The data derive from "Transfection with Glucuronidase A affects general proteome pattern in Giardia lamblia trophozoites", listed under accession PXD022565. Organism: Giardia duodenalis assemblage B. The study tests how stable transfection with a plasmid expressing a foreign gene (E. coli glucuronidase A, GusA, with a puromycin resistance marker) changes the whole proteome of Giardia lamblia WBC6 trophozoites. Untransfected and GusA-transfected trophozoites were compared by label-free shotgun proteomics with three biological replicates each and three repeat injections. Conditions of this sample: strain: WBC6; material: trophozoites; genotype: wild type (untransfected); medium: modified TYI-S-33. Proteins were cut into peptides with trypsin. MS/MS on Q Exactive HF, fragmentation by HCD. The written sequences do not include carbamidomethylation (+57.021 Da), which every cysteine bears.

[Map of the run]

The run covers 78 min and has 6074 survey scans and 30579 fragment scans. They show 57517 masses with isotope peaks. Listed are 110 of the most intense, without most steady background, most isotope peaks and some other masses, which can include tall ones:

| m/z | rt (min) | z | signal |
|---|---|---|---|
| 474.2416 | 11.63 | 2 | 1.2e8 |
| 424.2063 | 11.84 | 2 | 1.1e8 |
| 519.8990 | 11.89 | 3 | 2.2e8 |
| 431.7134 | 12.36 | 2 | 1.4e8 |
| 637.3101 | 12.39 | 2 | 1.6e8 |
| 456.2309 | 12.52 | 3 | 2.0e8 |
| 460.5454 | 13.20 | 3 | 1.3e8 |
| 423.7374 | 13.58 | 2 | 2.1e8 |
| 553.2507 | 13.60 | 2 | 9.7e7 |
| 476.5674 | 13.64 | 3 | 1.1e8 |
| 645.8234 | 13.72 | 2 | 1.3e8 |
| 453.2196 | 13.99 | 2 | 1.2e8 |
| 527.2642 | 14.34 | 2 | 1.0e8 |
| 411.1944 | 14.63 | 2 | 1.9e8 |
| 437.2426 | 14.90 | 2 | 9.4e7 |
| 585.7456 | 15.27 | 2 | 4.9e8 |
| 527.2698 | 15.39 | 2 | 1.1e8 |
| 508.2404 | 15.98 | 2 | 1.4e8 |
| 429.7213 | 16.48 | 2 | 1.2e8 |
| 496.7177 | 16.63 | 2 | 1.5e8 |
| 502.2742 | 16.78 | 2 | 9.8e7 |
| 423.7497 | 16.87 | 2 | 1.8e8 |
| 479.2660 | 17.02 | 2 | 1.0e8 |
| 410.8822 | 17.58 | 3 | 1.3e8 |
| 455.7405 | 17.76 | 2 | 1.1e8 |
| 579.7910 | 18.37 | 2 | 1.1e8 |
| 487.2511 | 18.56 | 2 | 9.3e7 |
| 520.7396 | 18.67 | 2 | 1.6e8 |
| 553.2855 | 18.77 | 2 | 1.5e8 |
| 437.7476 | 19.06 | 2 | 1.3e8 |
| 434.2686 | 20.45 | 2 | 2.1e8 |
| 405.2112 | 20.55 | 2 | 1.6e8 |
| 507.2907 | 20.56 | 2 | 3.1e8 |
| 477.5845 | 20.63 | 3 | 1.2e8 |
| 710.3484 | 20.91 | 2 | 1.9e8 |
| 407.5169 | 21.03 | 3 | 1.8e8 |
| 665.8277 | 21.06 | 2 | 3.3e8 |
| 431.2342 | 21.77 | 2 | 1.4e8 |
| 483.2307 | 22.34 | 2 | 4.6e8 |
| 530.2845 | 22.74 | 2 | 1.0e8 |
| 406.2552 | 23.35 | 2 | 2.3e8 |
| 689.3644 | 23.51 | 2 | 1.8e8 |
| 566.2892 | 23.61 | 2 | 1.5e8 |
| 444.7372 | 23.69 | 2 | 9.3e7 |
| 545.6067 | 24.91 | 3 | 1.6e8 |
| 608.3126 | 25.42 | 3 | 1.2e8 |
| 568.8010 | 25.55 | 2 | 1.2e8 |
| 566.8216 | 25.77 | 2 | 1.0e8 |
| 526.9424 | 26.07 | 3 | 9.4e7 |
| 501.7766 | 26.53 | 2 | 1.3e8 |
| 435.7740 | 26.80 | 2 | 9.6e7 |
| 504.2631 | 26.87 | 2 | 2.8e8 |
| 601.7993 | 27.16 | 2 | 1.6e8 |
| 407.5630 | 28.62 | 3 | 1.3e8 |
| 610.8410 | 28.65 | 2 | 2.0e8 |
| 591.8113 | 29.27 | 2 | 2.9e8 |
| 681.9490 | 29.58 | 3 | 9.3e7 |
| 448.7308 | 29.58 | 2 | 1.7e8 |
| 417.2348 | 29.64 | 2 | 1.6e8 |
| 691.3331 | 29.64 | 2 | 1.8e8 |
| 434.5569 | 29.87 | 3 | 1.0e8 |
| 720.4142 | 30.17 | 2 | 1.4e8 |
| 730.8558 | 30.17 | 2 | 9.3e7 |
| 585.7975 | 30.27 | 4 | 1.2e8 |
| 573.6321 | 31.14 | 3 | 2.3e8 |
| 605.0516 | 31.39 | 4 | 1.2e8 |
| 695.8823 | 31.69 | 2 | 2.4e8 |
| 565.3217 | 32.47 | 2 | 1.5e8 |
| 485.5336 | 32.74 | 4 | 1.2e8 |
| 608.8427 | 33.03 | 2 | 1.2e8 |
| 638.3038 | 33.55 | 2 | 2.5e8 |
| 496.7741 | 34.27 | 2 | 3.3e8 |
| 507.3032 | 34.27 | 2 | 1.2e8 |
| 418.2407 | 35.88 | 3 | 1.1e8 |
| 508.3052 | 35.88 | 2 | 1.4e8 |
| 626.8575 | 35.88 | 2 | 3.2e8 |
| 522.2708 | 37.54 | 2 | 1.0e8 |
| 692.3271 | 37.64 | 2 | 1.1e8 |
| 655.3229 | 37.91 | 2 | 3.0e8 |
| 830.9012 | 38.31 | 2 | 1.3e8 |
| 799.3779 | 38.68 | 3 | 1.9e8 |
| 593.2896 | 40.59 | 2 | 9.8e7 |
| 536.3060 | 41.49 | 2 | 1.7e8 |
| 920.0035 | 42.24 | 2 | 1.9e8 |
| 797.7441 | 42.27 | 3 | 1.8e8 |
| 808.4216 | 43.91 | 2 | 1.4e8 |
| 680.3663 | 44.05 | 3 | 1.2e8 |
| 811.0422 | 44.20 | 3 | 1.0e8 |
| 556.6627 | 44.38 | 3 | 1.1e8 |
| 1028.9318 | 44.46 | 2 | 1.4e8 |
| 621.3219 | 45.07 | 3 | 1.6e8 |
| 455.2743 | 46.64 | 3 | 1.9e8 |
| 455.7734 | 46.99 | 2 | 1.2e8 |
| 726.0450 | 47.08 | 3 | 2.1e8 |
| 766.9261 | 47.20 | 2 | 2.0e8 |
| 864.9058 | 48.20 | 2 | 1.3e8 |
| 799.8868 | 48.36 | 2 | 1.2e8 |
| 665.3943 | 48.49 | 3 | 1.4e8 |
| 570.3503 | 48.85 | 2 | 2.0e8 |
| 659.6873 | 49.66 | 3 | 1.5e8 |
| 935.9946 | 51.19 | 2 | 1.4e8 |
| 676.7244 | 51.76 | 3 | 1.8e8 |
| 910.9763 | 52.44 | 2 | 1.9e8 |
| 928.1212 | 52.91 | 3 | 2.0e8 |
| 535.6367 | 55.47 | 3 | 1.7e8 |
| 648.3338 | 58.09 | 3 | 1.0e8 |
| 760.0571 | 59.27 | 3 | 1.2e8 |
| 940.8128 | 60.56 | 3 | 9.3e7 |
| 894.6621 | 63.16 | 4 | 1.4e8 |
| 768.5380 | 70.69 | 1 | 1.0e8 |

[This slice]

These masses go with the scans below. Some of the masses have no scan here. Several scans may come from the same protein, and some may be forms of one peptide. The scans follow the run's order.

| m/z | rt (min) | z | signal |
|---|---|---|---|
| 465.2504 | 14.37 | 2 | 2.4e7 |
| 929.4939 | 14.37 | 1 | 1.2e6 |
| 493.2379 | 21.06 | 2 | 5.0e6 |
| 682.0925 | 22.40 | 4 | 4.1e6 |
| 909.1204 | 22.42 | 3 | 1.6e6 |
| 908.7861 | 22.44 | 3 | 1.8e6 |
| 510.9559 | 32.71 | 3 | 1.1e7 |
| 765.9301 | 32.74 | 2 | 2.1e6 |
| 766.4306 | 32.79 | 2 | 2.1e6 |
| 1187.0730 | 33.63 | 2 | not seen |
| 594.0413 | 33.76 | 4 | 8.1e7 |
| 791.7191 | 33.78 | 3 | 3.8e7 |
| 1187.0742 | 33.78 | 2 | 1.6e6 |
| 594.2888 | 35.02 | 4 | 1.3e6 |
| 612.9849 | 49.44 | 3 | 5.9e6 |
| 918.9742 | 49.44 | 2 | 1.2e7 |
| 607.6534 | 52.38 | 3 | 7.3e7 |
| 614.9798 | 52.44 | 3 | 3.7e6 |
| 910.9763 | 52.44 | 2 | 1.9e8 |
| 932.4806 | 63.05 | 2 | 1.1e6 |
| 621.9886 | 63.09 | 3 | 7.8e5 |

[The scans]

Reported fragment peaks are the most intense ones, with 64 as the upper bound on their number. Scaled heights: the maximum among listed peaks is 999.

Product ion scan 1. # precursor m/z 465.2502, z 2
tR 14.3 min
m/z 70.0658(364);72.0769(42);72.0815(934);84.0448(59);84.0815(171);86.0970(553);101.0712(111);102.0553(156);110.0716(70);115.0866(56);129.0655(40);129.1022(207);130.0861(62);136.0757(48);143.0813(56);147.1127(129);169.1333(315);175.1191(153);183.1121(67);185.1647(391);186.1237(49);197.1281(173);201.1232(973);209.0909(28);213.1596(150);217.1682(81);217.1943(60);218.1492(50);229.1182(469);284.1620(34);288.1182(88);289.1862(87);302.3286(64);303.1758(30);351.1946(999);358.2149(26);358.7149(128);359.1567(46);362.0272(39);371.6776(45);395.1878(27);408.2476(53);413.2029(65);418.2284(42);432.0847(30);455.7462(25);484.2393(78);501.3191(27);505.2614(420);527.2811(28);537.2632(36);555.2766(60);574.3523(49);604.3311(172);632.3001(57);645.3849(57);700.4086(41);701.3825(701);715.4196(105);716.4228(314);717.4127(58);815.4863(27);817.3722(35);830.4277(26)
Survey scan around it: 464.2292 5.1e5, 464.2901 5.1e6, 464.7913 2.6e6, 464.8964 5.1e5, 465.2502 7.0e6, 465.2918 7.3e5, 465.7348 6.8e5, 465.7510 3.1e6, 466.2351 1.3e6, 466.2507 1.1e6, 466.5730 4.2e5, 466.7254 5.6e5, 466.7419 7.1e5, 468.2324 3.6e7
Fragment ions:
147.1127,y1 +K
218.1492,y2 +A
289.1862,y3 +A
418.2284,y4 +E
505.2614,y5 +S
604.3311,y6 +V
701.3825,y7 +P
351.1946,y7²⁺
830.4277,y8 +E
229.1182,b2 +VE
129.1022,y1-H2O
130.0861,y1-NH3
201.1232,a2
115.0866,int. AA-CO
143.0813,int. AA
169.1333,int. PV-CO
197.1281,int. PV
284.1620,int. PVS
288.1182,int. SEA
359.1567,int. SEAA
413.2029,int. EPVS
484.2393,int. PVSEA
555.2766,int. PVSEAA
70.0658,Imm-P
72.0815,Imm-V
84.0448,Imm-E-H2O
84.0815,Imm-K-NH3
102.0553,Imm-E
Best match: VEPVSEAAK
Confidence: secure
Protein: SSU ribosomal protein S17P/S11 (QR46_4117, A0A132NPI8)

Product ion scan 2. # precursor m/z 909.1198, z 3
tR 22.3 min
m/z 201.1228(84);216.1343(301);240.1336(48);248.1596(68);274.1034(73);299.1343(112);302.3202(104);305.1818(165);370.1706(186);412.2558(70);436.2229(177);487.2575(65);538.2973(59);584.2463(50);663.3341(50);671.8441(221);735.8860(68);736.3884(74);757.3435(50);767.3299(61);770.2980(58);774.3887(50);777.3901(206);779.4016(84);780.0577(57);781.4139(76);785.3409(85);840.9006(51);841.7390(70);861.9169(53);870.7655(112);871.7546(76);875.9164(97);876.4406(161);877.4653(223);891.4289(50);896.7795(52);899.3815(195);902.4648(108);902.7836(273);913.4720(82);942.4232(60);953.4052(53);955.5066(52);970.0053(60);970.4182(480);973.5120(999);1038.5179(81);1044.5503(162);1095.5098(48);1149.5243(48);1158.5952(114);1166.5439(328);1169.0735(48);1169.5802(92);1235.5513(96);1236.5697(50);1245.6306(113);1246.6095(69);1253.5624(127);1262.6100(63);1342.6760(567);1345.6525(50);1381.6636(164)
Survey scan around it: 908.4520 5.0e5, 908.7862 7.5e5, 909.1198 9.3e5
Fragment ions:
248.1596,y2 +TK
305.1818,y3 +G
436.2229,y4 +M
777.3901,y8
973.5120,y10 +PV
487.2575,y10²⁺
1044.5503,y11 +A
1158.5952,y12 +N
1245.6306,y13 +S
1342.6760,y14 +P
671.8441,y14²⁺
735.8860,y15²⁺ +K
779.4016,y16²⁺ +S
877.4653,y18²⁺ +PV
970.0053,y20²⁺ +NA
1038.5179,y21²⁺ +H
1169.0735,y24²⁺ +SSS
841.7390,y26³⁺ +GE
201.1228,b2 +IS
785.3409,b8
899.3815,b9 +N
970.4182,b10 +A
1166.5439,b12 +PV
1253.5624,b13 +S
1381.6636,b14 +K
875.9164,b18²⁺
955.5066,y10-H2O
663.3341,y14-NH3²⁺
240.1336,b3-H2O
767.3299,b8-H2O
953.4052,b10-NH3
1149.5243,b12-NH3
1235.5513,b13-H2O
757.3435,a8
942.4232,a10
902.7836,p-NH3³⁺
216.1343,int. SK
274.1034,int. SGE
299.1343,int. PSN
370.1706,int. PSNA
412.2558,int. PVSK
538.2973,int. PVGGQV
736.3884,y15²⁺ iso1
1169.5802,y24²⁺ iso1
Best match: ISGESSSHNAPVSKPSNAPVGGQVMGTK with an M+2 precursor
Confidence: secure

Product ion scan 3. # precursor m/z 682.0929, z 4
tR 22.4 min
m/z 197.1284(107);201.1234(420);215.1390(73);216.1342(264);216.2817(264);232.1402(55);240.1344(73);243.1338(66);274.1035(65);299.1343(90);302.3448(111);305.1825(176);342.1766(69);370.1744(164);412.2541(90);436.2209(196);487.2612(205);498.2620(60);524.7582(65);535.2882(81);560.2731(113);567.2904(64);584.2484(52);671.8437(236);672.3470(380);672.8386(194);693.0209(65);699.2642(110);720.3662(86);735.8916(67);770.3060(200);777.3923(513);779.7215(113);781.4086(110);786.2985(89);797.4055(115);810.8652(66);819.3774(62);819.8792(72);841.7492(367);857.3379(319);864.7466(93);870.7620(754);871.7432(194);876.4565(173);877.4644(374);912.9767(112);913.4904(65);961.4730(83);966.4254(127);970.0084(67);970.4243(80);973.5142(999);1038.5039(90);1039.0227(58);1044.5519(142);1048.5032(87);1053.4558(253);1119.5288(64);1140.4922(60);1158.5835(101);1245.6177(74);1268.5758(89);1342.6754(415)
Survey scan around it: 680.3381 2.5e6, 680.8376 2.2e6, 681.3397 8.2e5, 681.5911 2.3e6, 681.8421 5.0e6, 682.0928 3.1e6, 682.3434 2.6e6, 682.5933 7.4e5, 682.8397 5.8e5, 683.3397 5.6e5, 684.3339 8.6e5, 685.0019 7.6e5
Fragment ions:
305.1825,y3 +GTK
436.2209,y4 +M
535.2882,y5 +V
720.3662,y7 +GQ
777.3923,y8 +G
876.4565,y9 +V
973.5142,y10 +P
487.2612,y10²⁺
1044.5519,y11 +A
1158.5835,y12 +N
1245.6177,y13 +S
1342.6754,y14 +P
671.8437,y14²⁺
735.8916,y15²⁺ +K
877.4644,y18²⁺ +PVS
912.9767,y19²⁺ +A
970.0084,y20²⁺ +N
779.7215,y24³⁺
841.7492,y26³⁺ +GE
870.7620,y27³⁺ +S
201.1234,b2 +IS
970.4243,b10
240.1344,b3-H2O
197.1284,int. PV
216.1342,int. SK
274.1035,int. SGE
299.1343,int. PSN
342.1766,int. VGGQ
370.1744,int. PSNA
412.2541,int. PVSK
672.3470,y14²⁺ iso1
Best match: ISGESSSHNAPVSKPSNAPVGGQVMGTK with an M+2 precursor
Confidence: secure

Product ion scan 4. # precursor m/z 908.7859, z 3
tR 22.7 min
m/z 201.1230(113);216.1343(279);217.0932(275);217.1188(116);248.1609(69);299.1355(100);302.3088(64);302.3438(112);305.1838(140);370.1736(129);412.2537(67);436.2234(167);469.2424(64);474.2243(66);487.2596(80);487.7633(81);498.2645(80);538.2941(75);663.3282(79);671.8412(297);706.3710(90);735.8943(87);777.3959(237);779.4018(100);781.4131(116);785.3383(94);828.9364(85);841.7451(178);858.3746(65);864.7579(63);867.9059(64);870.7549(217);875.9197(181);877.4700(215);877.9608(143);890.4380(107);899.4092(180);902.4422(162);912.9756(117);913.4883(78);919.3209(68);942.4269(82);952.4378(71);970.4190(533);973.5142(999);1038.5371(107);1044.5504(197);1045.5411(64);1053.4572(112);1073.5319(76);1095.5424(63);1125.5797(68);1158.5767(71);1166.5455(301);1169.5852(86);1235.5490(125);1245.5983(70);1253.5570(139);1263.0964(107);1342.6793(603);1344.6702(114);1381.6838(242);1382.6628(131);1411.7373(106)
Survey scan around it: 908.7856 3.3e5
Fragment ions:
248.1609,y2 +TK
305.1838,y3 +G
436.2234,y4 +M
777.3959,y8
973.5142,y10 +PV
487.2596,y10²⁺
1044.5504,y11 +A
1158.5767,y12 +N
1342.6793,y14 +PS
671.8412,y14²⁺
735.8943,y15²⁺ +K
779.4018,y16²⁺ +S
828.9364,y17²⁺ +V
877.4700,y18²⁺ +P
912.9756,y19²⁺ +A
1038.5371,y21²⁺ +HN
1125.5797,y23²⁺ +SS
841.7451,y26³⁺ +GES
870.7549,y27³⁺ +S
201.1230,b2 +IS
474.2243,b5 +GES
785.3383,b8 +SSH
970.4190,b10 +NA
1166.5455,b12 +PV
1253.5570,b13 +S
1381.6838,b14 +K
875.9197,b18²⁺
663.3282,y14-NH3²⁺
1073.5319,y22-NH3²⁺
1235.5490,b13-H2O
942.4269,a10
902.4422,p-H2O³⁺
216.1343,int. SK
299.1355,int. PSN
370.1736,int. PSNA
412.2537,int. PVSK
487.7633,y10²⁺ iso1
Best match: ISGESSSHNAPVSKPSNAPVGGQVMGTK with an M+1 precursor
Confidence: secure

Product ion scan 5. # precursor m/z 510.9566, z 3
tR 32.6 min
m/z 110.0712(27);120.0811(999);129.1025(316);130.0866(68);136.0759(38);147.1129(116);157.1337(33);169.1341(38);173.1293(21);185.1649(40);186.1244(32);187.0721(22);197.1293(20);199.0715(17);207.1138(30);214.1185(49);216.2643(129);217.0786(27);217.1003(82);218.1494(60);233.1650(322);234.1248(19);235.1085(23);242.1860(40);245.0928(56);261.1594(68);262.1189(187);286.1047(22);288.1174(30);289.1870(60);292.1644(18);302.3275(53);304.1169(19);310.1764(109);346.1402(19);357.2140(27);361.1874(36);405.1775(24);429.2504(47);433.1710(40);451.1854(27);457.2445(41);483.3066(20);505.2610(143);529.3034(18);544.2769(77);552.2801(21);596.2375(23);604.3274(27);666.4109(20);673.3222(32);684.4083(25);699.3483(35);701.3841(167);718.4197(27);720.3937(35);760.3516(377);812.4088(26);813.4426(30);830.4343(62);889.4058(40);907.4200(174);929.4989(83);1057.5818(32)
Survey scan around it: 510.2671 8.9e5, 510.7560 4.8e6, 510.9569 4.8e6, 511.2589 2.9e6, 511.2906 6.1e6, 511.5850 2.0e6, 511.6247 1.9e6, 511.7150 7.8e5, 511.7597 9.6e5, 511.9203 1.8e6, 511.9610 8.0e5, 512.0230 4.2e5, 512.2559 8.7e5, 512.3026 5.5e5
Compared with scan 1, the neutral mass is about 601.36 Da heavier. The peaks in common include that scan's y1, y2, y3, y5, y6, y7 and y8.
Fragment ions:
147.1129,y1 +K
218.1494,y2 +A
289.1870,y3 +A
505.2610,y5 +SE
604.3274,y6 +V
701.3841,y7 +P
830.4343,y8 +E
929.4989,y9 +V
1057.5818,y10 +K
529.3034,y10²⁺
262.1189,b2 +FN
361.1874,b3 +V
129.1025,y1-H2O
130.0866,y1-NH3
812.4088,y8-H2O
245.0928,b2-NH3
457.2445,b4-NH3
684.4083,b6-NH3
813.4426,b7-NH3
234.1248,a2
169.1341,int. PV-CO
186.1244,int. NV-CO
197.1293,int. PV
214.1185,int. NV
242.1860,int. IK
288.1174,int. SEA
357.2140,int. KVE
120.0811,Imm-F
Best match: FNVIKVEPVSEAAK
Confidence: secure
Protein: SSU ribosomal protein S17P/S11 (QR46_4117, A0A132NPI8)
Another precursor seems to contribute: IFSESFYK, 2+, precursor 510.76. Ions: b2 261.1594, y2 310.1764, y4 544.2769, y5 673.3222, y6 760.3516, y7 907.4200

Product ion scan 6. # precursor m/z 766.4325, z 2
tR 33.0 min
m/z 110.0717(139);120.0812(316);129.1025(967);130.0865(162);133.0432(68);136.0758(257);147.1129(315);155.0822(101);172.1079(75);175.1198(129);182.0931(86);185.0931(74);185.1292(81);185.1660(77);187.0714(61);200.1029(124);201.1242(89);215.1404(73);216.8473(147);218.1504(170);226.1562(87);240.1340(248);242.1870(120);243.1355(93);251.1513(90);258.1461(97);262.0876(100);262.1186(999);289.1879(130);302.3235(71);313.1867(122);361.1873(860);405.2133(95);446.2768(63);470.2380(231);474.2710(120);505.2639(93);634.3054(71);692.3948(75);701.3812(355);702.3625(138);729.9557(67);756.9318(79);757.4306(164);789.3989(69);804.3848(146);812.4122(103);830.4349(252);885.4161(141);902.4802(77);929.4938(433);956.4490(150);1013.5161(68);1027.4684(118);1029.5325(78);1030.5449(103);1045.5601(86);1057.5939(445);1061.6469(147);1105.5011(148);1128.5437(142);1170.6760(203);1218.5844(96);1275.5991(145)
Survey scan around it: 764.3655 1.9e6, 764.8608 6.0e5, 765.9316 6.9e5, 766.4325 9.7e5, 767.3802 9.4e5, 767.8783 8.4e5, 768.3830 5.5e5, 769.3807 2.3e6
Fragment ions:
147.1129,y1 +K
218.1504,y2 +A
289.1879,y3 +A
505.2639,y5 +SE
701.3812,y7 +PV
830.4349,y8 +E
929.4938,y9 +V
1057.5939,y10 +K
1170.6760,y11 +I
692.3948,y13²⁺ +NV
262.1186,b2 +FN
361.1873,b3 +V
474.2710,b4 +I
129.1025,y1-H2O
130.0865,y1-NH3
201.1242,y2-NH3
812.4122,y8-H2O
446.2768,a4
756.9318,p-H2O²⁺
242.1870,int. IK
120.0812,Imm-F
757.4306,p-H2O²⁺ iso1
Best match: FNVIKVEPVSEAAK with an M+1 precursor
Confidence: secure
Protein: SSU ribosomal protein S17P/S11 (QR46_4117, A0A132NPI8)

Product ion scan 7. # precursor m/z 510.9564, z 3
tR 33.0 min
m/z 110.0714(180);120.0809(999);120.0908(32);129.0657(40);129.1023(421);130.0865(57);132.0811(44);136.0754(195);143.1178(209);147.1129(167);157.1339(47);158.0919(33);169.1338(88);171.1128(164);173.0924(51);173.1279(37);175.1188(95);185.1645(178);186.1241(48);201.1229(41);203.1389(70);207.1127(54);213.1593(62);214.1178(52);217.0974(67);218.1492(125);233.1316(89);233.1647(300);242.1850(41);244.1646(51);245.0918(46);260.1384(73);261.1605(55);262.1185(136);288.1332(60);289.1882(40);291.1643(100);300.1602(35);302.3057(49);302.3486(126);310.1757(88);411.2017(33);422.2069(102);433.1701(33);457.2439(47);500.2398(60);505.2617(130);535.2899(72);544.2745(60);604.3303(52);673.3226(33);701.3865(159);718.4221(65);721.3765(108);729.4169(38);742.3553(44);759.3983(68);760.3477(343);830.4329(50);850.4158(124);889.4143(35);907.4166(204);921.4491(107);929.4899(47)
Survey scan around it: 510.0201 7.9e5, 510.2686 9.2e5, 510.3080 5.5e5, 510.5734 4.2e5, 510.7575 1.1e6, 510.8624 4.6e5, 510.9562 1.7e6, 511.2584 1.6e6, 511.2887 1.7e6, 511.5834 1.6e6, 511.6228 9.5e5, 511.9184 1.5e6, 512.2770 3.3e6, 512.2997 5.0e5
The same precursor as scan 5 and at about the same time. The peaks in common include that scan's y1, y2, y3, y5, y6, y7, y8 and y9.
Fragment ions:
147.1129,y1 +K
218.1492,y2 +A
289.1882,y3 +A
505.2617,y5 +SE
604.3303,y6 +V
701.3865,y7 +P
830.4329,y8 +E
929.4899,y9 +V
262.1185,b2 +FN
129.1023,y1-H2O
130.0865,y1-NH3
201.1229,y2-NH3
245.0918,b2-NH3
457.2439,b4-NH3
120.0809,Imm-F
Best match: FNVIKVEPVSEAAK
Confidence: secure
Protein: SSU ribosomal protein S17P/S11 (QR46_4117, A0A132NPI8)

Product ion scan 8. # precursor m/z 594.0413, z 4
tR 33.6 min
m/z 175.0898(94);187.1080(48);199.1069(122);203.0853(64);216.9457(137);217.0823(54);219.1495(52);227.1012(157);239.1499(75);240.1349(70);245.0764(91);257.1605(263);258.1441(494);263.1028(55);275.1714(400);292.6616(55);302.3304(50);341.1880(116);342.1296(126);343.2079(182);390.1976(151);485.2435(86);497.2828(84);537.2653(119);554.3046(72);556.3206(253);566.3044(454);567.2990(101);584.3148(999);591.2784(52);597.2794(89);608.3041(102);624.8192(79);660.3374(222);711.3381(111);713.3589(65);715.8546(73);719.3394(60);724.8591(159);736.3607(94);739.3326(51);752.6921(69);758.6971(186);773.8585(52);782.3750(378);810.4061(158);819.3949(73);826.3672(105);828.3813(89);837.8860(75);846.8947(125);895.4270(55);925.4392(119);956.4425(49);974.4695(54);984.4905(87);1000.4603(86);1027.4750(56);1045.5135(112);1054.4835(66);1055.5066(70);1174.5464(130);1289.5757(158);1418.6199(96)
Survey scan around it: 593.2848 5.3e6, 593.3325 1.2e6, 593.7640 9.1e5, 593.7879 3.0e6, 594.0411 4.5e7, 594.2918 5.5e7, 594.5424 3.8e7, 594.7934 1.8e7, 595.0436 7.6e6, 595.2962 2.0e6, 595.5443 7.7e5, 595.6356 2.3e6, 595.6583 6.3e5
Fragment ions:
275.1714,y2 +QK
390.1976,y3 +D
537.2653,y4 +F
608.3041,y5 +A
736.3607,y6 +Q
624.8192,y10²⁺
660.3374,y11²⁺ +A
724.8591,y12²⁺ +E
782.3750,y13²⁺ +D
846.8947,y14²⁺ +E
895.4270,y15²⁺ +P
597.2794,y15³⁺
758.6971,y20³⁺
187.1080,b2 +VS
343.2079,b3 +R
497.2828,b5 +PG
584.3148,b6 +S
292.6616,b6²⁺
341.1880,b7²⁺ +P
810.4061,b8 +E
925.4392,b9 +D
1054.4835,b10 +E
819.3949,b15²⁺
257.1605,y2-H2O
258.1441,y2-NH3
591.2784,y5-NH3
719.3394,y6-NH3
715.8546,y12-H2O²⁺
773.8585,y13-NH3²⁺
837.8860,y14-H2O²⁺
566.3044,b6-H2O
556.3206,a6
199.1069,int. PE-CO
217.0823,int. ED-CO
227.1012,int. PE
245.0764,int. ED
263.1028,int. FD
342.1296,int. PED
485.2435,int. EAQR
Best match: VSRPGSPEDEAQRLDQAFDQK
Confidence: secure

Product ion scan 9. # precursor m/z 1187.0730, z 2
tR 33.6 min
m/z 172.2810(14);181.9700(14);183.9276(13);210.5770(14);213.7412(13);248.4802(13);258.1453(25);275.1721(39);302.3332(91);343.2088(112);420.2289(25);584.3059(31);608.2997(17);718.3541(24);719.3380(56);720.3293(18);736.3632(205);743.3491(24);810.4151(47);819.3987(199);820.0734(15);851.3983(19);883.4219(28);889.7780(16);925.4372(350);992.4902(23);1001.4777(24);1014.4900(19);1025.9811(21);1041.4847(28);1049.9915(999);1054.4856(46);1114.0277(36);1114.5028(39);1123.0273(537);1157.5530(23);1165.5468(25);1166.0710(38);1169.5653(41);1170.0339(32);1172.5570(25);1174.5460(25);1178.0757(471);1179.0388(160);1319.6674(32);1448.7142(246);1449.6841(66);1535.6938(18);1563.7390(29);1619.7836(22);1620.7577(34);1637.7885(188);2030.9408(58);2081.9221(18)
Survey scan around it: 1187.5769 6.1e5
The same neutral mass as scan 8, in a different charge state and at about the same time. The peaks in common include scan 8's b3, b8, b9, b10, b15²⁺, y2, y5 and y6.
Fragment ions:
275.1721,y2 +QK
608.2997,y5 +AFD
736.3632,y6 +Q
851.3983,y7 +D
1319.6674,y11
1448.7142,y12 +E
1563.7390,y13 +D
2030.9408,y18
343.2088,b3 +VSR
810.4151,b8
925.4372,b9 +D
1054.4856,b10 +E
1637.7885,b15
819.3987,b15²⁺
883.4219,b16²⁺ +Q
992.4902,b18²⁺ +AF
1049.9915,b19²⁺ +D
1114.0277,b20²⁺ +Q
258.1453,y2-NH3
718.3541,y6-H2O
719.3380,y6-NH3
1619.7836,b15-H2O
1620.7577,b15-NH3
1041.4847,b19-NH3²⁺
1178.0757,p-H2O²⁺
Best match: VSRPGSPEDEAQRLDQAFDQK
Confidence: secure

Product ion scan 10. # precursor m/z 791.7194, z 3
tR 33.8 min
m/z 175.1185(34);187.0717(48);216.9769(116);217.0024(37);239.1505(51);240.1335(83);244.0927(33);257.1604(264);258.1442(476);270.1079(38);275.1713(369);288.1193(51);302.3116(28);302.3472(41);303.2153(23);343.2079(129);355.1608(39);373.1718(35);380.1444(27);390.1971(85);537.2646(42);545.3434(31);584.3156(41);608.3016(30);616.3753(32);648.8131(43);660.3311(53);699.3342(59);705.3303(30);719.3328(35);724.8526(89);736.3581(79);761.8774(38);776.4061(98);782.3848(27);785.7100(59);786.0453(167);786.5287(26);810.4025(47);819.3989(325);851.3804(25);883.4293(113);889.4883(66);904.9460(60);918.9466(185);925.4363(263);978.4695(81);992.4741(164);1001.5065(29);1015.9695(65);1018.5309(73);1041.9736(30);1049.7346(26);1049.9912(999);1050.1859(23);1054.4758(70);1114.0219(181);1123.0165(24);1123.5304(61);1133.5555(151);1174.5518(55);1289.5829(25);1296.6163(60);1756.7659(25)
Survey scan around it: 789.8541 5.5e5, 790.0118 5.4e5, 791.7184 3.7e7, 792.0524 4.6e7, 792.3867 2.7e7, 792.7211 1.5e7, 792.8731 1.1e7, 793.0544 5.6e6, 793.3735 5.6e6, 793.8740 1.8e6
The same neutral mass as scan 8, in a different charge state and at about the same time. Shared peaks include that scan's y2, y3, y4, y5, y6, y11²⁺, y12²⁺ and y13²⁺.
Fragment ions:
275.1713,y2 +QK
390.1971,y3 +D
537.2646,y4 +F
608.3016,y5 +A
736.3581,y6 +Q
851.3804,y7 +D
660.3311,y11²⁺
724.8526,y12²⁺ +E
782.3848,y13²⁺ +D
1015.9695,y18²⁺
343.2079,b3 +VSR
584.3156,b6 +PGS
810.4025,b8 +PE
925.4363,b9 +D
1054.4758,b10 +E
705.3303,b13²⁺ +AQR
761.8774,b14²⁺ +L
819.3989,b15²⁺ +D
883.4293,b16²⁺ +Q
918.9466,b17²⁺ +A
992.4741,b18²⁺ +F
1049.9912,b19²⁺ +D
1114.0219,b20²⁺ +Q
257.1604,y2-H2O
258.1442,y2-NH3
373.1718,y3-NH3
719.3328,y6-NH3
785.7100,p-H2O³⁺
786.0453,p-NH3³⁺
244.0927,int. DQ
Best match: VSRPGSPEDEAQRLDQAFDQK
Confidence: secure

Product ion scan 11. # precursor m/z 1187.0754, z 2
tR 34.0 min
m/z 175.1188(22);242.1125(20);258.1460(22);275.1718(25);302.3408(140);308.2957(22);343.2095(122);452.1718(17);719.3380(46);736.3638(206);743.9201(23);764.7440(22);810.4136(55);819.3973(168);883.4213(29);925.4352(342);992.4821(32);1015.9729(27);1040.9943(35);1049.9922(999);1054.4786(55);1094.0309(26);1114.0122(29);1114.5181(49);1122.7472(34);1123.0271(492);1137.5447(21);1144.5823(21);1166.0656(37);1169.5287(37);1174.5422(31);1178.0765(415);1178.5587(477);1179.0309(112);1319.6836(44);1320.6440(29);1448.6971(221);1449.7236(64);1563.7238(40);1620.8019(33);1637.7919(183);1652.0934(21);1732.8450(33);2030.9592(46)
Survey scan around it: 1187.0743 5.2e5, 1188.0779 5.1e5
The same neutral mass as scan 10, in a different charge state and at about the same time. Shared peaks include that scan's b15²⁺, b16²⁺, b18²⁺, b19²⁺, b20²⁺, y2, y6 and y18²⁺.
Fragment ions:
275.1718,y2 +QK
736.3638,y6
1319.6836,y11
1448.6971,y12 +E
1563.7238,y13 +D
2030.9592,y18
1015.9729,y18²⁺
1094.0309,y19²⁺ +R
1137.5447,y20²⁺ +S
343.2095,b3 +VSR
810.4136,b8
925.4352,b9 +D
1054.4786,b10 +E
1637.7919,b15
819.3973,b15²⁺
883.4213,b16²⁺ +Q
992.4821,b18²⁺ +AF
1049.9922,b19²⁺ +D
1114.0122,b20²⁺ +Q
258.1460,y2-NH3
719.3380,y6-NH3
1040.9943,b19-H2O²⁺
1178.0765,p-H2O²⁺
1178.5587,p-NH3²⁺
242.1125,int. PGS
1114.5181,b20²⁺ iso1
Best match: VSRPGSPEDEAQRLDQAFDQK
Confidence: secure

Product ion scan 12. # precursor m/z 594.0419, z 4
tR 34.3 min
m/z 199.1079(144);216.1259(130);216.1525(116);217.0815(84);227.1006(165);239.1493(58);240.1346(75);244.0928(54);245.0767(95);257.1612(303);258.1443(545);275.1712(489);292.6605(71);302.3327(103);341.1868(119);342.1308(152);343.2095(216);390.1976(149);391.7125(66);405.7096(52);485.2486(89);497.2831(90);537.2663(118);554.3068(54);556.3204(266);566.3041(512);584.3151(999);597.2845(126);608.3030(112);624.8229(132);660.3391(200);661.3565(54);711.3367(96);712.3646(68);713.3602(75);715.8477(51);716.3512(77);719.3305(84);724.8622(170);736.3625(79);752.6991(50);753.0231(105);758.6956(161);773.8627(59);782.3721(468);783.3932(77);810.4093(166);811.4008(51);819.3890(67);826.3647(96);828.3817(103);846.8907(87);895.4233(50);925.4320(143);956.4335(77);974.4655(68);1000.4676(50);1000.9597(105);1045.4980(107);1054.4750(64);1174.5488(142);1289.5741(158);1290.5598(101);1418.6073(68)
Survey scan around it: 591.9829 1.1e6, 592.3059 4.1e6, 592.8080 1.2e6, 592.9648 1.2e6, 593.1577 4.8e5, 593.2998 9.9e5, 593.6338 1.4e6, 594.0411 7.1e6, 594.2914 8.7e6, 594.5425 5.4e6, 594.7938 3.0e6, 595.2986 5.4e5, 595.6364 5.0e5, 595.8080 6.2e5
The same neutral mass as scan 10, in a different charge state. The peaks in common include that scan's y2, y3, y4, y5, y6, y11²⁺, y12²⁺ and y13²⁺.
Fragment ions:
275.1712,y2 +QK
390.1976,y3 +D
537.2663,y4 +F
608.3030,y5 +A
736.3625,y6 +Q
624.8229,y10²⁺
660.3391,y11²⁺ +A
724.8622,y12²⁺ +E
782.3721,y13²⁺ +D
846.8907,y14²⁺ +E
895.4233,y15²⁺ +P
597.2845,y15³⁺
758.6956,y20³⁺
343.2095,b3 +VSR
497.2831,b5 +PG
584.3151,b6 +S
292.6605,b6²⁺
341.1868,b7²⁺ +P
810.4093,b8 +E
405.7096,b8²⁺
925.4320,b9 +D
1054.4750,b10 +E
819.3890,b15²⁺
257.1612,y2-H2O
258.1443,y2-NH3
719.3305,y6-NH3
715.8477,y12-H2O²⁺
716.3512,y12-NH3²⁺
773.8627,y13-NH3²⁺
566.3041,b6-H2O
556.3204,a6
199.1079,int. PE-CO
217.0815,int. ED-CO
227.1006,int. PE
244.0928,int. DQ
245.0767,int. ED
342.1308,int. PED
485.2486,int. EAQR
Best match: VSRPGSPEDEAQRLDQAFDQK
Confidence: secure

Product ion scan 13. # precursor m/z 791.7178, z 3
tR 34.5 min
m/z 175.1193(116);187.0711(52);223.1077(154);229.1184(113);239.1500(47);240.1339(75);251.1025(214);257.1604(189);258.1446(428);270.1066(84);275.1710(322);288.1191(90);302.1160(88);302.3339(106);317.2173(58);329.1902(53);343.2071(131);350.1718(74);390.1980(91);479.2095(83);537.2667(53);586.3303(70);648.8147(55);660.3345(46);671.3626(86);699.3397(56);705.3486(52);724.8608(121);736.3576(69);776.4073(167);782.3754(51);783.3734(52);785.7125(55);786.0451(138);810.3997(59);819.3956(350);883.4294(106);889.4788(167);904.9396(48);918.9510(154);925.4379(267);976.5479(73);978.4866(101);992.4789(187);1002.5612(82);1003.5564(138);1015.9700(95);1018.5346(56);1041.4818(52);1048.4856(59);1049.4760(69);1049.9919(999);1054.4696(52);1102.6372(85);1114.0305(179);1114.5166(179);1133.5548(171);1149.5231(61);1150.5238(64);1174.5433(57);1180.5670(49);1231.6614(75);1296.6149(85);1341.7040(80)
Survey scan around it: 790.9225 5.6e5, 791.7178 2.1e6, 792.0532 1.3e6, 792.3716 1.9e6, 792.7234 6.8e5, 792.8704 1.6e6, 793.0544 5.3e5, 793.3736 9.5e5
Same neutral mass as scan 9, at another charge. The peaks in common include that scan's b10, b15²⁺, b16²⁺, b18²⁺, b19²⁺, b20²⁺, y2 and y6.
Fragment ions:
275.1710,y2 +QK
390.1980,y3 +D
537.2667,y4 +F
736.3576,y6 +QA
660.3345,y11²⁺
724.8608,y12²⁺ +E
782.3754,y13²⁺ +D
1015.9700,y18²⁺
343.2071,b3 +VSR
810.3997,b8
925.4379,b9 +D
1054.4696,b10 +E
705.3486,b13²⁺ +AQR
819.3956,b15²⁺ +LD
883.4294,b16²⁺ +Q
918.9510,b17²⁺ +A
992.4789,b18²⁺ +F
1049.9919,b19²⁺ +D
1114.0305,b20²⁺ +Q
257.1604,y2-H2O
258.1446,y2-NH3
1041.4818,b19-NH3²⁺
785.7125,p-H2O³⁺
786.0451,p-NH3³⁺
229.1184,int. LD
Best match: VSRPGSPEDEAQRLDQAFDQK
Confidence: secure

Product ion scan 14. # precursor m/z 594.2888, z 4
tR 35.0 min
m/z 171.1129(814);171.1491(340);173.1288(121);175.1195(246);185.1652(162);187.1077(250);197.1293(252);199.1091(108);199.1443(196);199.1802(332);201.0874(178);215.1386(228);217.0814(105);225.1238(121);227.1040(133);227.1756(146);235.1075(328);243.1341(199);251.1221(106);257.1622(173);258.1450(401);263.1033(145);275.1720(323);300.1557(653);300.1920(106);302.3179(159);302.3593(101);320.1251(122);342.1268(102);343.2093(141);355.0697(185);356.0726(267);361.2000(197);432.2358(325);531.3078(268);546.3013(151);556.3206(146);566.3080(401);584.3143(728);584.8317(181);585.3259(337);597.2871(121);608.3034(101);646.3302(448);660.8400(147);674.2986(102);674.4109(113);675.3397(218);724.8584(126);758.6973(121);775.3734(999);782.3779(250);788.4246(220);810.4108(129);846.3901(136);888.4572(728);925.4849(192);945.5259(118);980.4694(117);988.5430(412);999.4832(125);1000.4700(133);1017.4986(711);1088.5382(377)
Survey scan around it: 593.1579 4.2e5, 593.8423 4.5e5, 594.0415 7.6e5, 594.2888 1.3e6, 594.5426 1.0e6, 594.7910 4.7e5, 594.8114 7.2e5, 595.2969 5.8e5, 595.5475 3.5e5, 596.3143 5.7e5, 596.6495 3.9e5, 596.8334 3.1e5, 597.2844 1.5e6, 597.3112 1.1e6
Fragment ions:
275.1720,y2 +QK
608.3034,y5 +AFD
724.8584,y12²⁺
782.3779,y13²⁺ +D
597.2871,y15³⁺ +PE
758.6973,y20³⁺
187.1077,b2 +VS
343.2093,b3 +R
584.3143,b6 +PGS
810.4108,b8 +PE
257.1622,y2-H2O
258.1450,y2-NH3
566.3080,b6-H2O
556.3206,a6
Best match: VSRPGSPEDEAQRLDQAFDQK with an M+1 precursor
Confidence: probable

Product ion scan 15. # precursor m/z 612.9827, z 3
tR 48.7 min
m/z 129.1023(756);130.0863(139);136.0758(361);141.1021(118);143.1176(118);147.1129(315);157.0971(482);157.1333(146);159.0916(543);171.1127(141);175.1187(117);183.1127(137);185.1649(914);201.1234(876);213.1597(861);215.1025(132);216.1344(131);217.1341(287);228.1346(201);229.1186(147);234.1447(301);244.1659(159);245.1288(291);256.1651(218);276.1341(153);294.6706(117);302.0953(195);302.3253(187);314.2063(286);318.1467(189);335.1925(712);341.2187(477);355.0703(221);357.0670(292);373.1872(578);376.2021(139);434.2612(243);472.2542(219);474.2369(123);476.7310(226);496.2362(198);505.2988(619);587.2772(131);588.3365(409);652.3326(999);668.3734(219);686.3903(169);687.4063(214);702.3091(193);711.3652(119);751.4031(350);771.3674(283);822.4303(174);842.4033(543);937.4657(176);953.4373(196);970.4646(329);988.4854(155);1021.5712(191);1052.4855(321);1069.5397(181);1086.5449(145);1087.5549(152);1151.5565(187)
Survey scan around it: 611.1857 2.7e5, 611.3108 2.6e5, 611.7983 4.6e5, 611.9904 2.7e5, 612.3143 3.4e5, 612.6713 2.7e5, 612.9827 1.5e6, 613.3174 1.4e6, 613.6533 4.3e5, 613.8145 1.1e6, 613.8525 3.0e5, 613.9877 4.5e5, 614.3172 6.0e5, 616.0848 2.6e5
Fragment ions:
147.1129,y1 +K
234.1447,y2 +S
335.1925,y3 +T
434.2612,y4 +V
505.2988,y5 +A
652.3326,y6 +M(+15.99)
751.4031,y7 +V
376.2021,y7²⁺
822.4303,y8 +A
937.4657,y9 +D
1052.4855,y10 +D
1151.5565,y11 +V
213.1597,b2 +VL
314.2063,b3 +T
686.3903,b6 +PFQ
1086.5449,b10
129.1023,y1-H2O
130.0863,y1-NH3
216.1344,y2-H2O
588.3365,y6-CH4SO
687.4063,y7-CH4SO
668.3734,b6-H2O
185.1649,a2
143.1176,int. AV-CO
171.1127,int. AV
183.1127,int. VT-H2O
201.1234,int. VT
215.1025,int. VD
217.1341,int. PF-CO
228.1346,int. QV
245.1288,int. PF
276.1341,int. FQ
318.1467,int. AVM(+15.99)
373.1872,int. PFQ
472.2542,int. PFQV
474.2369,int. TPFQ
702.3091,int. PFQVDD
1087.5549,b10 iso1
Best match: VLTPFQVDDAVM(+15.99)AVTSK
Confidence: secure

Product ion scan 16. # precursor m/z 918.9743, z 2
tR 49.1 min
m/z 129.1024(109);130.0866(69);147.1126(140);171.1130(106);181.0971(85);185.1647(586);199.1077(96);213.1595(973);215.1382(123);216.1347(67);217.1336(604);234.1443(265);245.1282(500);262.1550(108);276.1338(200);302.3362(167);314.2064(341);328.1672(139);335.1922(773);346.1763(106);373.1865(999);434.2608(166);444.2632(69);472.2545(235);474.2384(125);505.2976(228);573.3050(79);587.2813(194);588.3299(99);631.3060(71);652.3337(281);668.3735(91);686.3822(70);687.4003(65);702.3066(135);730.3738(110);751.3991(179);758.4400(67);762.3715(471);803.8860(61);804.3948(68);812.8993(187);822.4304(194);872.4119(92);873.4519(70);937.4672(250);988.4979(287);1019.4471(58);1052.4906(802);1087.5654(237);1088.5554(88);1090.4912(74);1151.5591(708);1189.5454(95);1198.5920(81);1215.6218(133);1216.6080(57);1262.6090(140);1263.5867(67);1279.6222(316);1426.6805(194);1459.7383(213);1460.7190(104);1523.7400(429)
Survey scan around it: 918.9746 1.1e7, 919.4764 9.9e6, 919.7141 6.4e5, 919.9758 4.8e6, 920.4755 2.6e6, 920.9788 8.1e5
Same neutral mass as scan 15, in a different charge state and at about the same time. The peaks in common include scan 15's y4, y5, y6, y7, y8, y9, y10 and y11.
Fragment ions:
147.1126,y1 +K
234.1443,y2 +S
335.1922,y3 +T
434.2608,y4 +V
505.2976,y5 +A
652.3337,y6 +M(+15.99)
751.3991,y7 +V
822.4304,y8 +A
937.4672,y9 +D
1052.4906,y10 +D
1151.5591,y11 +V
1279.6222,y12 +Q
1426.6805,y13 +F
1523.7400,y14 +P
762.3715,y14²⁺
812.8993,y15²⁺ +T
213.1595,b2 +VL
314.2064,b3 +T
686.3822,b6 +PFQ
129.1024,y1-H2O
130.0866,y1-NH3
216.1347,y2-H2O
687.4003,y7-CH4SO
758.4400,y8-CH4SO
988.4979,y10-CH4SO
1087.5654,y11-CH4SO
1215.6218,y12-CH4SO
631.3060,y12-H2O²⁺
1459.7383,y14-CH4SO
730.3738,y14-CH4SO²⁺
803.8860,y15-H2O²⁺
668.3735,b6-H2O
185.1647,a2
171.1130,int. AV
181.0971,int. TP-H2O
199.1077,int. TP
215.1382,int. LT
217.1336,int. PF-CO
245.1282,int. PF
276.1338,int. FQ
328.1672,int. TPF-H2O
346.1763,int. TPF
373.1865,int. PFQ
472.2545,int. PFQV
587.2813,int. PFQVD
702.3066,int. PFQVDD
804.3948,y15-H2O²⁺ iso1
Best match: VLTPFQVDDAVM(+15.99)AVTSK
Confidence: secure

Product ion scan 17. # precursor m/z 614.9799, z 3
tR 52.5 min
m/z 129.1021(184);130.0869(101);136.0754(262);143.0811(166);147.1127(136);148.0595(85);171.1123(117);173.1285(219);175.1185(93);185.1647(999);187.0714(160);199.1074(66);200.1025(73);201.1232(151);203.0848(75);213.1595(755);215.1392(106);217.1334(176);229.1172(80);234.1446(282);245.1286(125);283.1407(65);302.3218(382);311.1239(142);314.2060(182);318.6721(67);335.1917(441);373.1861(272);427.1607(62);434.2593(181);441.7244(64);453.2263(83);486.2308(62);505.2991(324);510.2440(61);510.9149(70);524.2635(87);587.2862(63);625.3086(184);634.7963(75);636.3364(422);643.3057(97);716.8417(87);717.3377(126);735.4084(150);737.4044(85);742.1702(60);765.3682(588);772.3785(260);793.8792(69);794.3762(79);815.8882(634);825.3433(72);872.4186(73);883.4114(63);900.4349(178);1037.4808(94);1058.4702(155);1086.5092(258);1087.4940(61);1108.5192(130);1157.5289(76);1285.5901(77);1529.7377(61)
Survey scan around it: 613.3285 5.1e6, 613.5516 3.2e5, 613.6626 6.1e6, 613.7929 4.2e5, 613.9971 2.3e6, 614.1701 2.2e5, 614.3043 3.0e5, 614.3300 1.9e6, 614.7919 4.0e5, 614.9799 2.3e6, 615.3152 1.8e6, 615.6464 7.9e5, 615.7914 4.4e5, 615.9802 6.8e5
Relative to scan 16, the neutral mass is about 5.98 Da heavier. Recurring here: scan 16's b2, b3, y1, y2, y3, y4 and y5. Moved by the same mass, divided by the ion's charge: that scan's y10 to 1058.4702, y11 to 1157.5289, y12 to 1285.5901, y14 to 1529.7377, y14²⁺ to 765.3682.
Fragment ions:
147.1127,y1 +K
234.1446,y2 +S
335.1917,y3 +T
434.2593,y4 +V
505.2991,y5 +A
636.3364,y6 +M
318.6721,y6²⁺
735.4084,y7 +V
1058.4702,y10 +D(+21.98)DA
1157.5289,y11 +V
1285.5901,y12 +Q
643.3057,y12²⁺
716.8417,y13²⁺ +F
1529.7377,y14 +P
765.3682,y14²⁺
815.8882,y15²⁺ +T
872.4186,y16²⁺ +L
213.1595,b2 +VL
314.2060,b3 +T
1037.4808,b9
1108.5192,b10 +A
129.1021,y1-H2O
130.0869,y1-NH3
634.7963,y12-NH3²⁺
185.1647,a2
171.1123,int. AV
173.1285,int. VT-CO
187.0714,int. DA
199.1074,int. TP
201.1232,int. VT
203.0848,int. MA
215.1392,int. LT
217.1334,int. PF-CO
245.1286,int. PF
373.1861,int. PFQ
717.3377,y13²⁺ iso1
Best match: VLTPFQVDDAVMAVTSK and a sodium ion in place of a proton (+21.982 Da), position not fixed by the fragments
Confidence: probable

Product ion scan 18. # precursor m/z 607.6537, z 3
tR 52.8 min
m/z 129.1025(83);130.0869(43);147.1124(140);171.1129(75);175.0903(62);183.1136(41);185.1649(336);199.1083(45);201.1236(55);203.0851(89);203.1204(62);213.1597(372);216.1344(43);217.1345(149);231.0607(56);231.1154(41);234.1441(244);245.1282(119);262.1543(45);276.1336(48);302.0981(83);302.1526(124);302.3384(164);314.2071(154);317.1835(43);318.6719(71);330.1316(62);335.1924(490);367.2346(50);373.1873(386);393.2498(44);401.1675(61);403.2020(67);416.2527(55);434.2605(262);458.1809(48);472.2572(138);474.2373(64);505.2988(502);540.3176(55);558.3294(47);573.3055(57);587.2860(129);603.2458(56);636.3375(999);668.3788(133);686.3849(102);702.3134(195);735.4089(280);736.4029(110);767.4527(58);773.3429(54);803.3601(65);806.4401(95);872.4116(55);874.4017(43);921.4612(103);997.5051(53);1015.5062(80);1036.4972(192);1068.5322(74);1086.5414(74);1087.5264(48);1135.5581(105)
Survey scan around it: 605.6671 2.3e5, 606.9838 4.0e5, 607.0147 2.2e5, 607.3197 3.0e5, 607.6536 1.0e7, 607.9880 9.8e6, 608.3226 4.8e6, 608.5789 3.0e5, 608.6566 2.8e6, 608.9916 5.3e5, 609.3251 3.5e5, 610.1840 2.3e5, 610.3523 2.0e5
Relative to scan 15, the neutral mass is about 15.99 Da lighter. Recurring here: that scan's b3, b6, b10, y1, y2, y3, y4 and y5. Moved by the same mass: scan 15's y6 to 636.3375, y7 to 735.4089, y8 to 806.4401, y9 to 921.4612, y10 to 1036.4972.
Fragment ions:
147.1124,y1 +K
234.1441,y2 +S
335.1924,y3 +T
434.2605,y4 +V
505.2988,y5 +A
636.3375,y6 +M
318.6719,y6²⁺
735.4089,y7 +V
806.4401,y8 +A
921.4612,y9 +D
1036.4972,y10 +D
1135.5581,y11 +V
213.1597,b2 +VL
314.2071,b3 +T
558.3294,b5 +PF
686.3849,b6 +Q
1015.5062,b9 +VDD
1086.5414,b10 +A
129.1025,y1-H2O
130.0869,y1-NH3
216.1344,y2-H2O
317.1835,y3-H2O
416.2527,y4-H2O
393.2498,b4-H2O
540.3176,b5-H2O
668.3788,b6-H2O
767.4527,b7-H2O
997.5051,b9-H2O
1068.5322,b10-H2O
185.1649,a2
171.1129,int. AV
175.0903,int. MA-CO
183.1136,int. VT-H2O
199.1083,int. TP
201.1236,int. VT
203.0851,int. MA
203.1204,int. VM-CO
217.1345,int. PF-CO
231.0607,int. DD
231.1154,int. VM
245.1282,int. PF
276.1336,int. FQ
302.0981,int. DDA
302.1526,int. AVM
330.1316,int. VDD
373.1873,int. PFQ
401.1675,int. VDDA
403.2020,int. MAVT
472.2572,int. PFQV
474.2373,int. TPFQ
Best match: VLTPFQVDDAVMAVTSK
Confidence: secure

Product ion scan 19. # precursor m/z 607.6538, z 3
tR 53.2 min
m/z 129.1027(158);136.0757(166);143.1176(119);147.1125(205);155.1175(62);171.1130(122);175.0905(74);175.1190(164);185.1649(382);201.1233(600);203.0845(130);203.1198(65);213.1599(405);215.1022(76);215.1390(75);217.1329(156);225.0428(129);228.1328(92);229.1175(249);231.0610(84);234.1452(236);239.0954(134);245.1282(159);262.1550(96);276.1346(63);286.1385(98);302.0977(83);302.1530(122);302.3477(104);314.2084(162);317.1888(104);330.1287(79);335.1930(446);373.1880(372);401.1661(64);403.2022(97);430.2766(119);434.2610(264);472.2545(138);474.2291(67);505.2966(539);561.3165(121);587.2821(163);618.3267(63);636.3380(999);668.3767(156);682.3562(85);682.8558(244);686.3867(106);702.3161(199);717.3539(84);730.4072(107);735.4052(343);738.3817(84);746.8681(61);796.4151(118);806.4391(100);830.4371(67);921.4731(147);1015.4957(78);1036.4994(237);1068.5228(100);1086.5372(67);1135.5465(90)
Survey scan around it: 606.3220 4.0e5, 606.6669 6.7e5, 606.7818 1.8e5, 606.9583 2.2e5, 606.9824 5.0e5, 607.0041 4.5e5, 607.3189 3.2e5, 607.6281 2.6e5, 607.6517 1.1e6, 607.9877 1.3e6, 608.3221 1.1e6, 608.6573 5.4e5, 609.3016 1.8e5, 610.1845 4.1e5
Same precursor as scan 18 and at about the same time. The peaks in common include scan 18's y3, y4, y5, y6, y7, y8, y9 and y10.
Fragment ions:
147.1125,y1 +K
234.1452,y2 +S
335.1930,y3 +T
434.2610,y4 +V
505.2966,y5 +A
636.3380,y6 +M
735.4052,y7 +V
806.4391,y8 +A
921.4731,y9 +D
1036.4994,y10 +D
213.1599,b2 +VL
314.2084,b3 +T
686.3867,b6 +PFQ
1015.4957,b9 +VDD
1086.5372,b10 +A
129.1027,y1-H2O
618.3267,y6-H2O
668.3767,b6-H2O
1068.5228,b10-H2O
185.1649,a2
143.1176,int. AV-CO
171.1130,int. AV
175.0905,int. MA-CO
201.1233,int. VT
203.0845,int. MA
215.1022,int. VD
215.1390,int. LT
217.1329,int. PF-CO
228.1328,int. QV
231.0610,int. DD
245.1282,int. PF
276.1346,int. FQ
286.1385,int. DAV
302.0977,int. DDA
302.1530,int. AVM
330.1287,int. VDD
373.1880,int. PFQ
401.1661,int. VDDA
403.2022,int. MAVT
472.2545,int. PFQV
587.2821,int. PFQVD
Best match: VLTPFQVDDAVMAVTSK
Confidence: secure

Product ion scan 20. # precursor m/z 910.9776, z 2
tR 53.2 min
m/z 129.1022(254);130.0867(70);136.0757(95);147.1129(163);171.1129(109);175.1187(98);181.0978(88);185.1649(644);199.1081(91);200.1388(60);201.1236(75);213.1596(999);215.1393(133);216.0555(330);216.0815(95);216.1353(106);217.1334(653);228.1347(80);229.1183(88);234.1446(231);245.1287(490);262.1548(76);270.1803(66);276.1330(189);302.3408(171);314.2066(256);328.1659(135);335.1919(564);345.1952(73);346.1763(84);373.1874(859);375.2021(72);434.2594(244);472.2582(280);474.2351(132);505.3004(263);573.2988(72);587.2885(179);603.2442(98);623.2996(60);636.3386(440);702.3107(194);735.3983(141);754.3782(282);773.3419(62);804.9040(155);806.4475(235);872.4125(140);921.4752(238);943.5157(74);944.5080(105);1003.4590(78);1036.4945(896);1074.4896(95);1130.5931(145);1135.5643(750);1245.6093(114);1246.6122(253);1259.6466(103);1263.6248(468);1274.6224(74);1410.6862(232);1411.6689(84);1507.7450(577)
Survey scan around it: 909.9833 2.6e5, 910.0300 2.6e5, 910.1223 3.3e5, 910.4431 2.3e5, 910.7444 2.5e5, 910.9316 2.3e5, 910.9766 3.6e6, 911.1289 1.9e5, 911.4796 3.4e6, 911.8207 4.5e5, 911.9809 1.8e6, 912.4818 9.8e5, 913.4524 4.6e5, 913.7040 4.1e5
The same neutral mass as scan 19, in a different charge state and at about the same time. Shared peaks include that scan's y3, y4, y5, y6, y7, y8, y9 and y10.
Fragment ions:
147.1129,y1 +K
234.1446,y2 +S
335.1919,y3 +T
434.2594,y4 +V
505.3004,y5 +A
636.3386,y6 +M
735.3983,y7 +V
806.4475,y8 +A
921.4752,y9 +D
1036.4945,y10 +D
1135.5643,y11 +V
1263.6248,y12 +Q
1410.6862,y13 +F
1507.7450,y14 +P
754.3782,y14²⁺
804.9040,y15²⁺ +T
213.1596,b2 +VL
314.2066,b3 +T
129.1022,y1-H2O
130.0867,y1-NH3
216.1353,y2-H2O
1245.6093,y12-H2O
1246.6122,y12-NH3
185.1649,a2
171.1129,int. AV
181.0978,int. TP-H2O
199.1081,int. TP
200.1388,int. QV-CO
201.1236,int. VT
215.1393,int. LT
217.1334,int. PF-CO
228.1347,int. QV
245.1287,int. PF
276.1330,int. FQ
328.1659,int. TPF-H2O
346.1763,int. TPF
373.1874,int. PFQ
375.2021,int. FQV
472.2582,int. PFQV
474.2351,int. TPFQ
702.3107,int. PFQVDD
Best match: VLTPFQVDDAVMAVTSK
Confidence: secure

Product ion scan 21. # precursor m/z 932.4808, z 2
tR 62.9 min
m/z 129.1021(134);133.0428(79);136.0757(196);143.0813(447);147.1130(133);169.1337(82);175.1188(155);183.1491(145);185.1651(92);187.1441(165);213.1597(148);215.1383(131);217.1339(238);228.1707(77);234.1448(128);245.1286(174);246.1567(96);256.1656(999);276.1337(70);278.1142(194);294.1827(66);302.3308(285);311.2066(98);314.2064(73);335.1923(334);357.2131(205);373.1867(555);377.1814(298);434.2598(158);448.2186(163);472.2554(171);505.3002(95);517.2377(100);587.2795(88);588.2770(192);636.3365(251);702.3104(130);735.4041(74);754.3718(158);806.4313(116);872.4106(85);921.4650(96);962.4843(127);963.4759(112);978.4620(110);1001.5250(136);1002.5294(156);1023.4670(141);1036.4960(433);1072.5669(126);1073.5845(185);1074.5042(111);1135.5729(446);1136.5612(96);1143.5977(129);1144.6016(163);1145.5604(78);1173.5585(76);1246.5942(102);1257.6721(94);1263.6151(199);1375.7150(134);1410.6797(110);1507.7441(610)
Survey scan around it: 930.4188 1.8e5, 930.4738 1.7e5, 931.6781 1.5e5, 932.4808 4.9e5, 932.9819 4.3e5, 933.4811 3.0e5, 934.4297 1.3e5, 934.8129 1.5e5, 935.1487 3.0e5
Against scan 20, this peptide measures about 43.01 Da heavier. Shared peaks include scan 20's y7, y9, y10, y11, y12, y13, y14 and y14²⁺. Shifted by that mass: that scan's b2 to 256.1656, b3 to 357.2131.
Fragment ions:
147.1130,y1 +K
234.1448,y2 +S
335.1923,y3 +T
434.2598,y4 +V
505.3002,y5 +A
636.3365,y6 +M
735.4041,y7 +V
921.4650,y9 +DA
1036.4960,y10 +D
1135.5729,y11 +V
1263.6151,y12 +Q
1410.6797,y13 +F
1507.7441,y14 +P
754.3718,y14²⁺
143.0813,b1 +(+43.01)-V
256.1656,b2 +L
357.2131,b3 +T
129.1021,y1-H2O
1246.5942,y12-NH3
228.1707,a2
187.1441,int. LT-CO
215.1383,int. LT
217.1339,int. PF-CO
245.1286,int. PF
276.1337,int. FQ
373.1867,int. PFQ
472.2554,int. PFQV
587.2795,int. PFQVD
702.3104,int. PFQVDD
Best match: (+43.01)-VLTPFQVDDAVMAVTSK
Confidence: probable

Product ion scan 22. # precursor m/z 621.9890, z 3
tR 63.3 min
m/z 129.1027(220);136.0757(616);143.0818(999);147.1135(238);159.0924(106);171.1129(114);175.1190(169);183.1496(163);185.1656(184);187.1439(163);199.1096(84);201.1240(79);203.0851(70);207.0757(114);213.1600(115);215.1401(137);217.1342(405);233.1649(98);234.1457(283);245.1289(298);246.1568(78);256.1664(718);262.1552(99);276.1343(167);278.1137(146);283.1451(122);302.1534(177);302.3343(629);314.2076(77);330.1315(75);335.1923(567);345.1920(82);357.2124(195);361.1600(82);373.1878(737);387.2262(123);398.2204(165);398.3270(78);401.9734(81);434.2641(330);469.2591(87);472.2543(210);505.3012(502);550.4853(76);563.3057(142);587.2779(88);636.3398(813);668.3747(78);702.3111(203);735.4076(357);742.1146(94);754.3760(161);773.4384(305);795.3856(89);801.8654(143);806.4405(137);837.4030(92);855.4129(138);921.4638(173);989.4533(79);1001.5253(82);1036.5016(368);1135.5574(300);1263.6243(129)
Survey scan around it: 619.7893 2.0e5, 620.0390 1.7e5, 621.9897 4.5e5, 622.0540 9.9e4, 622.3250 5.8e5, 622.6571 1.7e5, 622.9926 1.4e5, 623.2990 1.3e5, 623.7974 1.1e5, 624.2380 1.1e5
Same neutral mass as scan 21, at another charge and at about the same time. Shared peaks include scan 21's y5, y6, y7, y9, y10, y11, y12 and y14²⁺.
Fragment ions:
147.1135,y1 +K
234.1457,y2 +S
335.1923,y3 +T
434.2641,y4 +V
505.3012,y5 +A
636.3398,y6 +M
735.4076,y7 +V
806.4405,y8 +A
921.4638,y9 +D
1036.5016,y10 +D
1135.5574,y11 +V
1263.6243,y12 +Q
754.3760,y14²⁺ +PF
143.0818,b1 +(+43.01)-V
256.1664,b2 +L
357.2124,b3 +T
129.1027,y1-H2O
159.0924,y3-H2O²⁺
171.1129,int. AV
187.1439,int. LT-CO
199.1096,int. TP
201.1240,int. VT
203.0851,int. MA
215.1401,int. LT
217.1342,int. PF-CO
245.1289,int. PF
276.1343,int. FQ
302.1534,int. AVM
330.1315,int. VDD
373.1878,int. PFQ
472.2543,int. PFQV
702.3111,int. PFQVDD
Best match: (+43.01)-VLTPFQVDDAVMAVTSK
Confidence: probable

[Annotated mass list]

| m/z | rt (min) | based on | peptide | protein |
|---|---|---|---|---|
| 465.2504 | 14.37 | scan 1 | VEPVSEAAK | SSU ribosomal protein S17P/S11 (A0A132NPI8) |
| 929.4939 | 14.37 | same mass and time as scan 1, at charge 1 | VEPVSEAAK | SSU ribosomal protein S17P/S11 (A0A132NPI8) |
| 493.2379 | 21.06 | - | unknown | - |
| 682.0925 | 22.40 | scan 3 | ISGESSSHNAPVSKPSNAPVGGQVMGTK with an M+2 precursor | - |
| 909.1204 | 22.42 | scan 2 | ISGESSSHNAPVSKPSNAPVGGQVMGTK with an M+2 precursor | - |
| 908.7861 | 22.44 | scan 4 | ISGESSSHNAPVSKPSNAPVGGQVMGTK with an M+1 precursor | - |
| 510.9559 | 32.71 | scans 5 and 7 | FNVIKVEPVSEAAK | SSU ribosomal protein S17P/S11 (A0A132NPI8) |
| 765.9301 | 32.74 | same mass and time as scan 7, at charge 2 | FNVIKVEPVSEAAK | SSU ribosomal protein S17P/S11 (A0A132NPI8) |
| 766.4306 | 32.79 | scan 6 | FNVIKVEPVSEAAK with an M+1 precursor | SSU ribosomal protein S17P/S11 (A0A132NPI8) |
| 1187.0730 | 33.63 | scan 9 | VSRPGSPEDEAQRLDQAFDQK | - |
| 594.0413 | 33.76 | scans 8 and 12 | VSRPGSPEDEAQRLDQAFDQK | - |
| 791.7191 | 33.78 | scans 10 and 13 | VSRPGSPEDEAQRLDQAFDQK | - |
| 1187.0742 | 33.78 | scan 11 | VSRPGSPEDEAQRLDQAFDQK | - |
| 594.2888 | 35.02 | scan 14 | VSRPGSPEDEAQRLDQAFDQK with an M+1 precursor | - |
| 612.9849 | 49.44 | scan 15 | VLTPFQVDDAVM(+15.99)AVTSK | - |
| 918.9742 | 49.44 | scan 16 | VLTPFQVDDAVM(+15.99)AVTSK | - |
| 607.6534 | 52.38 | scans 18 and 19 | VLTPFQVDDAVMAVTSK | - |
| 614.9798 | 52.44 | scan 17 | VLTPFQVDDAVMAVTSK with a sodium ion in place of a proton (+21.982 Da) (unlocalised) | - |
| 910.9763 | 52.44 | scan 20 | VLTPFQVDDAVMAVTSK | - |
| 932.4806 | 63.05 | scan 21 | (+43.01)-VLTPFQVDDAVMAVTSK | - |
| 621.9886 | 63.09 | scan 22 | (+43.01)-VLTPFQVDDAVMAVTSK | - |

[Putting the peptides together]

- Scans 1, 5, 6 and 7: 2 peptides of SSU ribosomal protein S17P/S11 (QR46_4117, A0A132NPI8). These scans cover residues 211-224 of its 230 residues.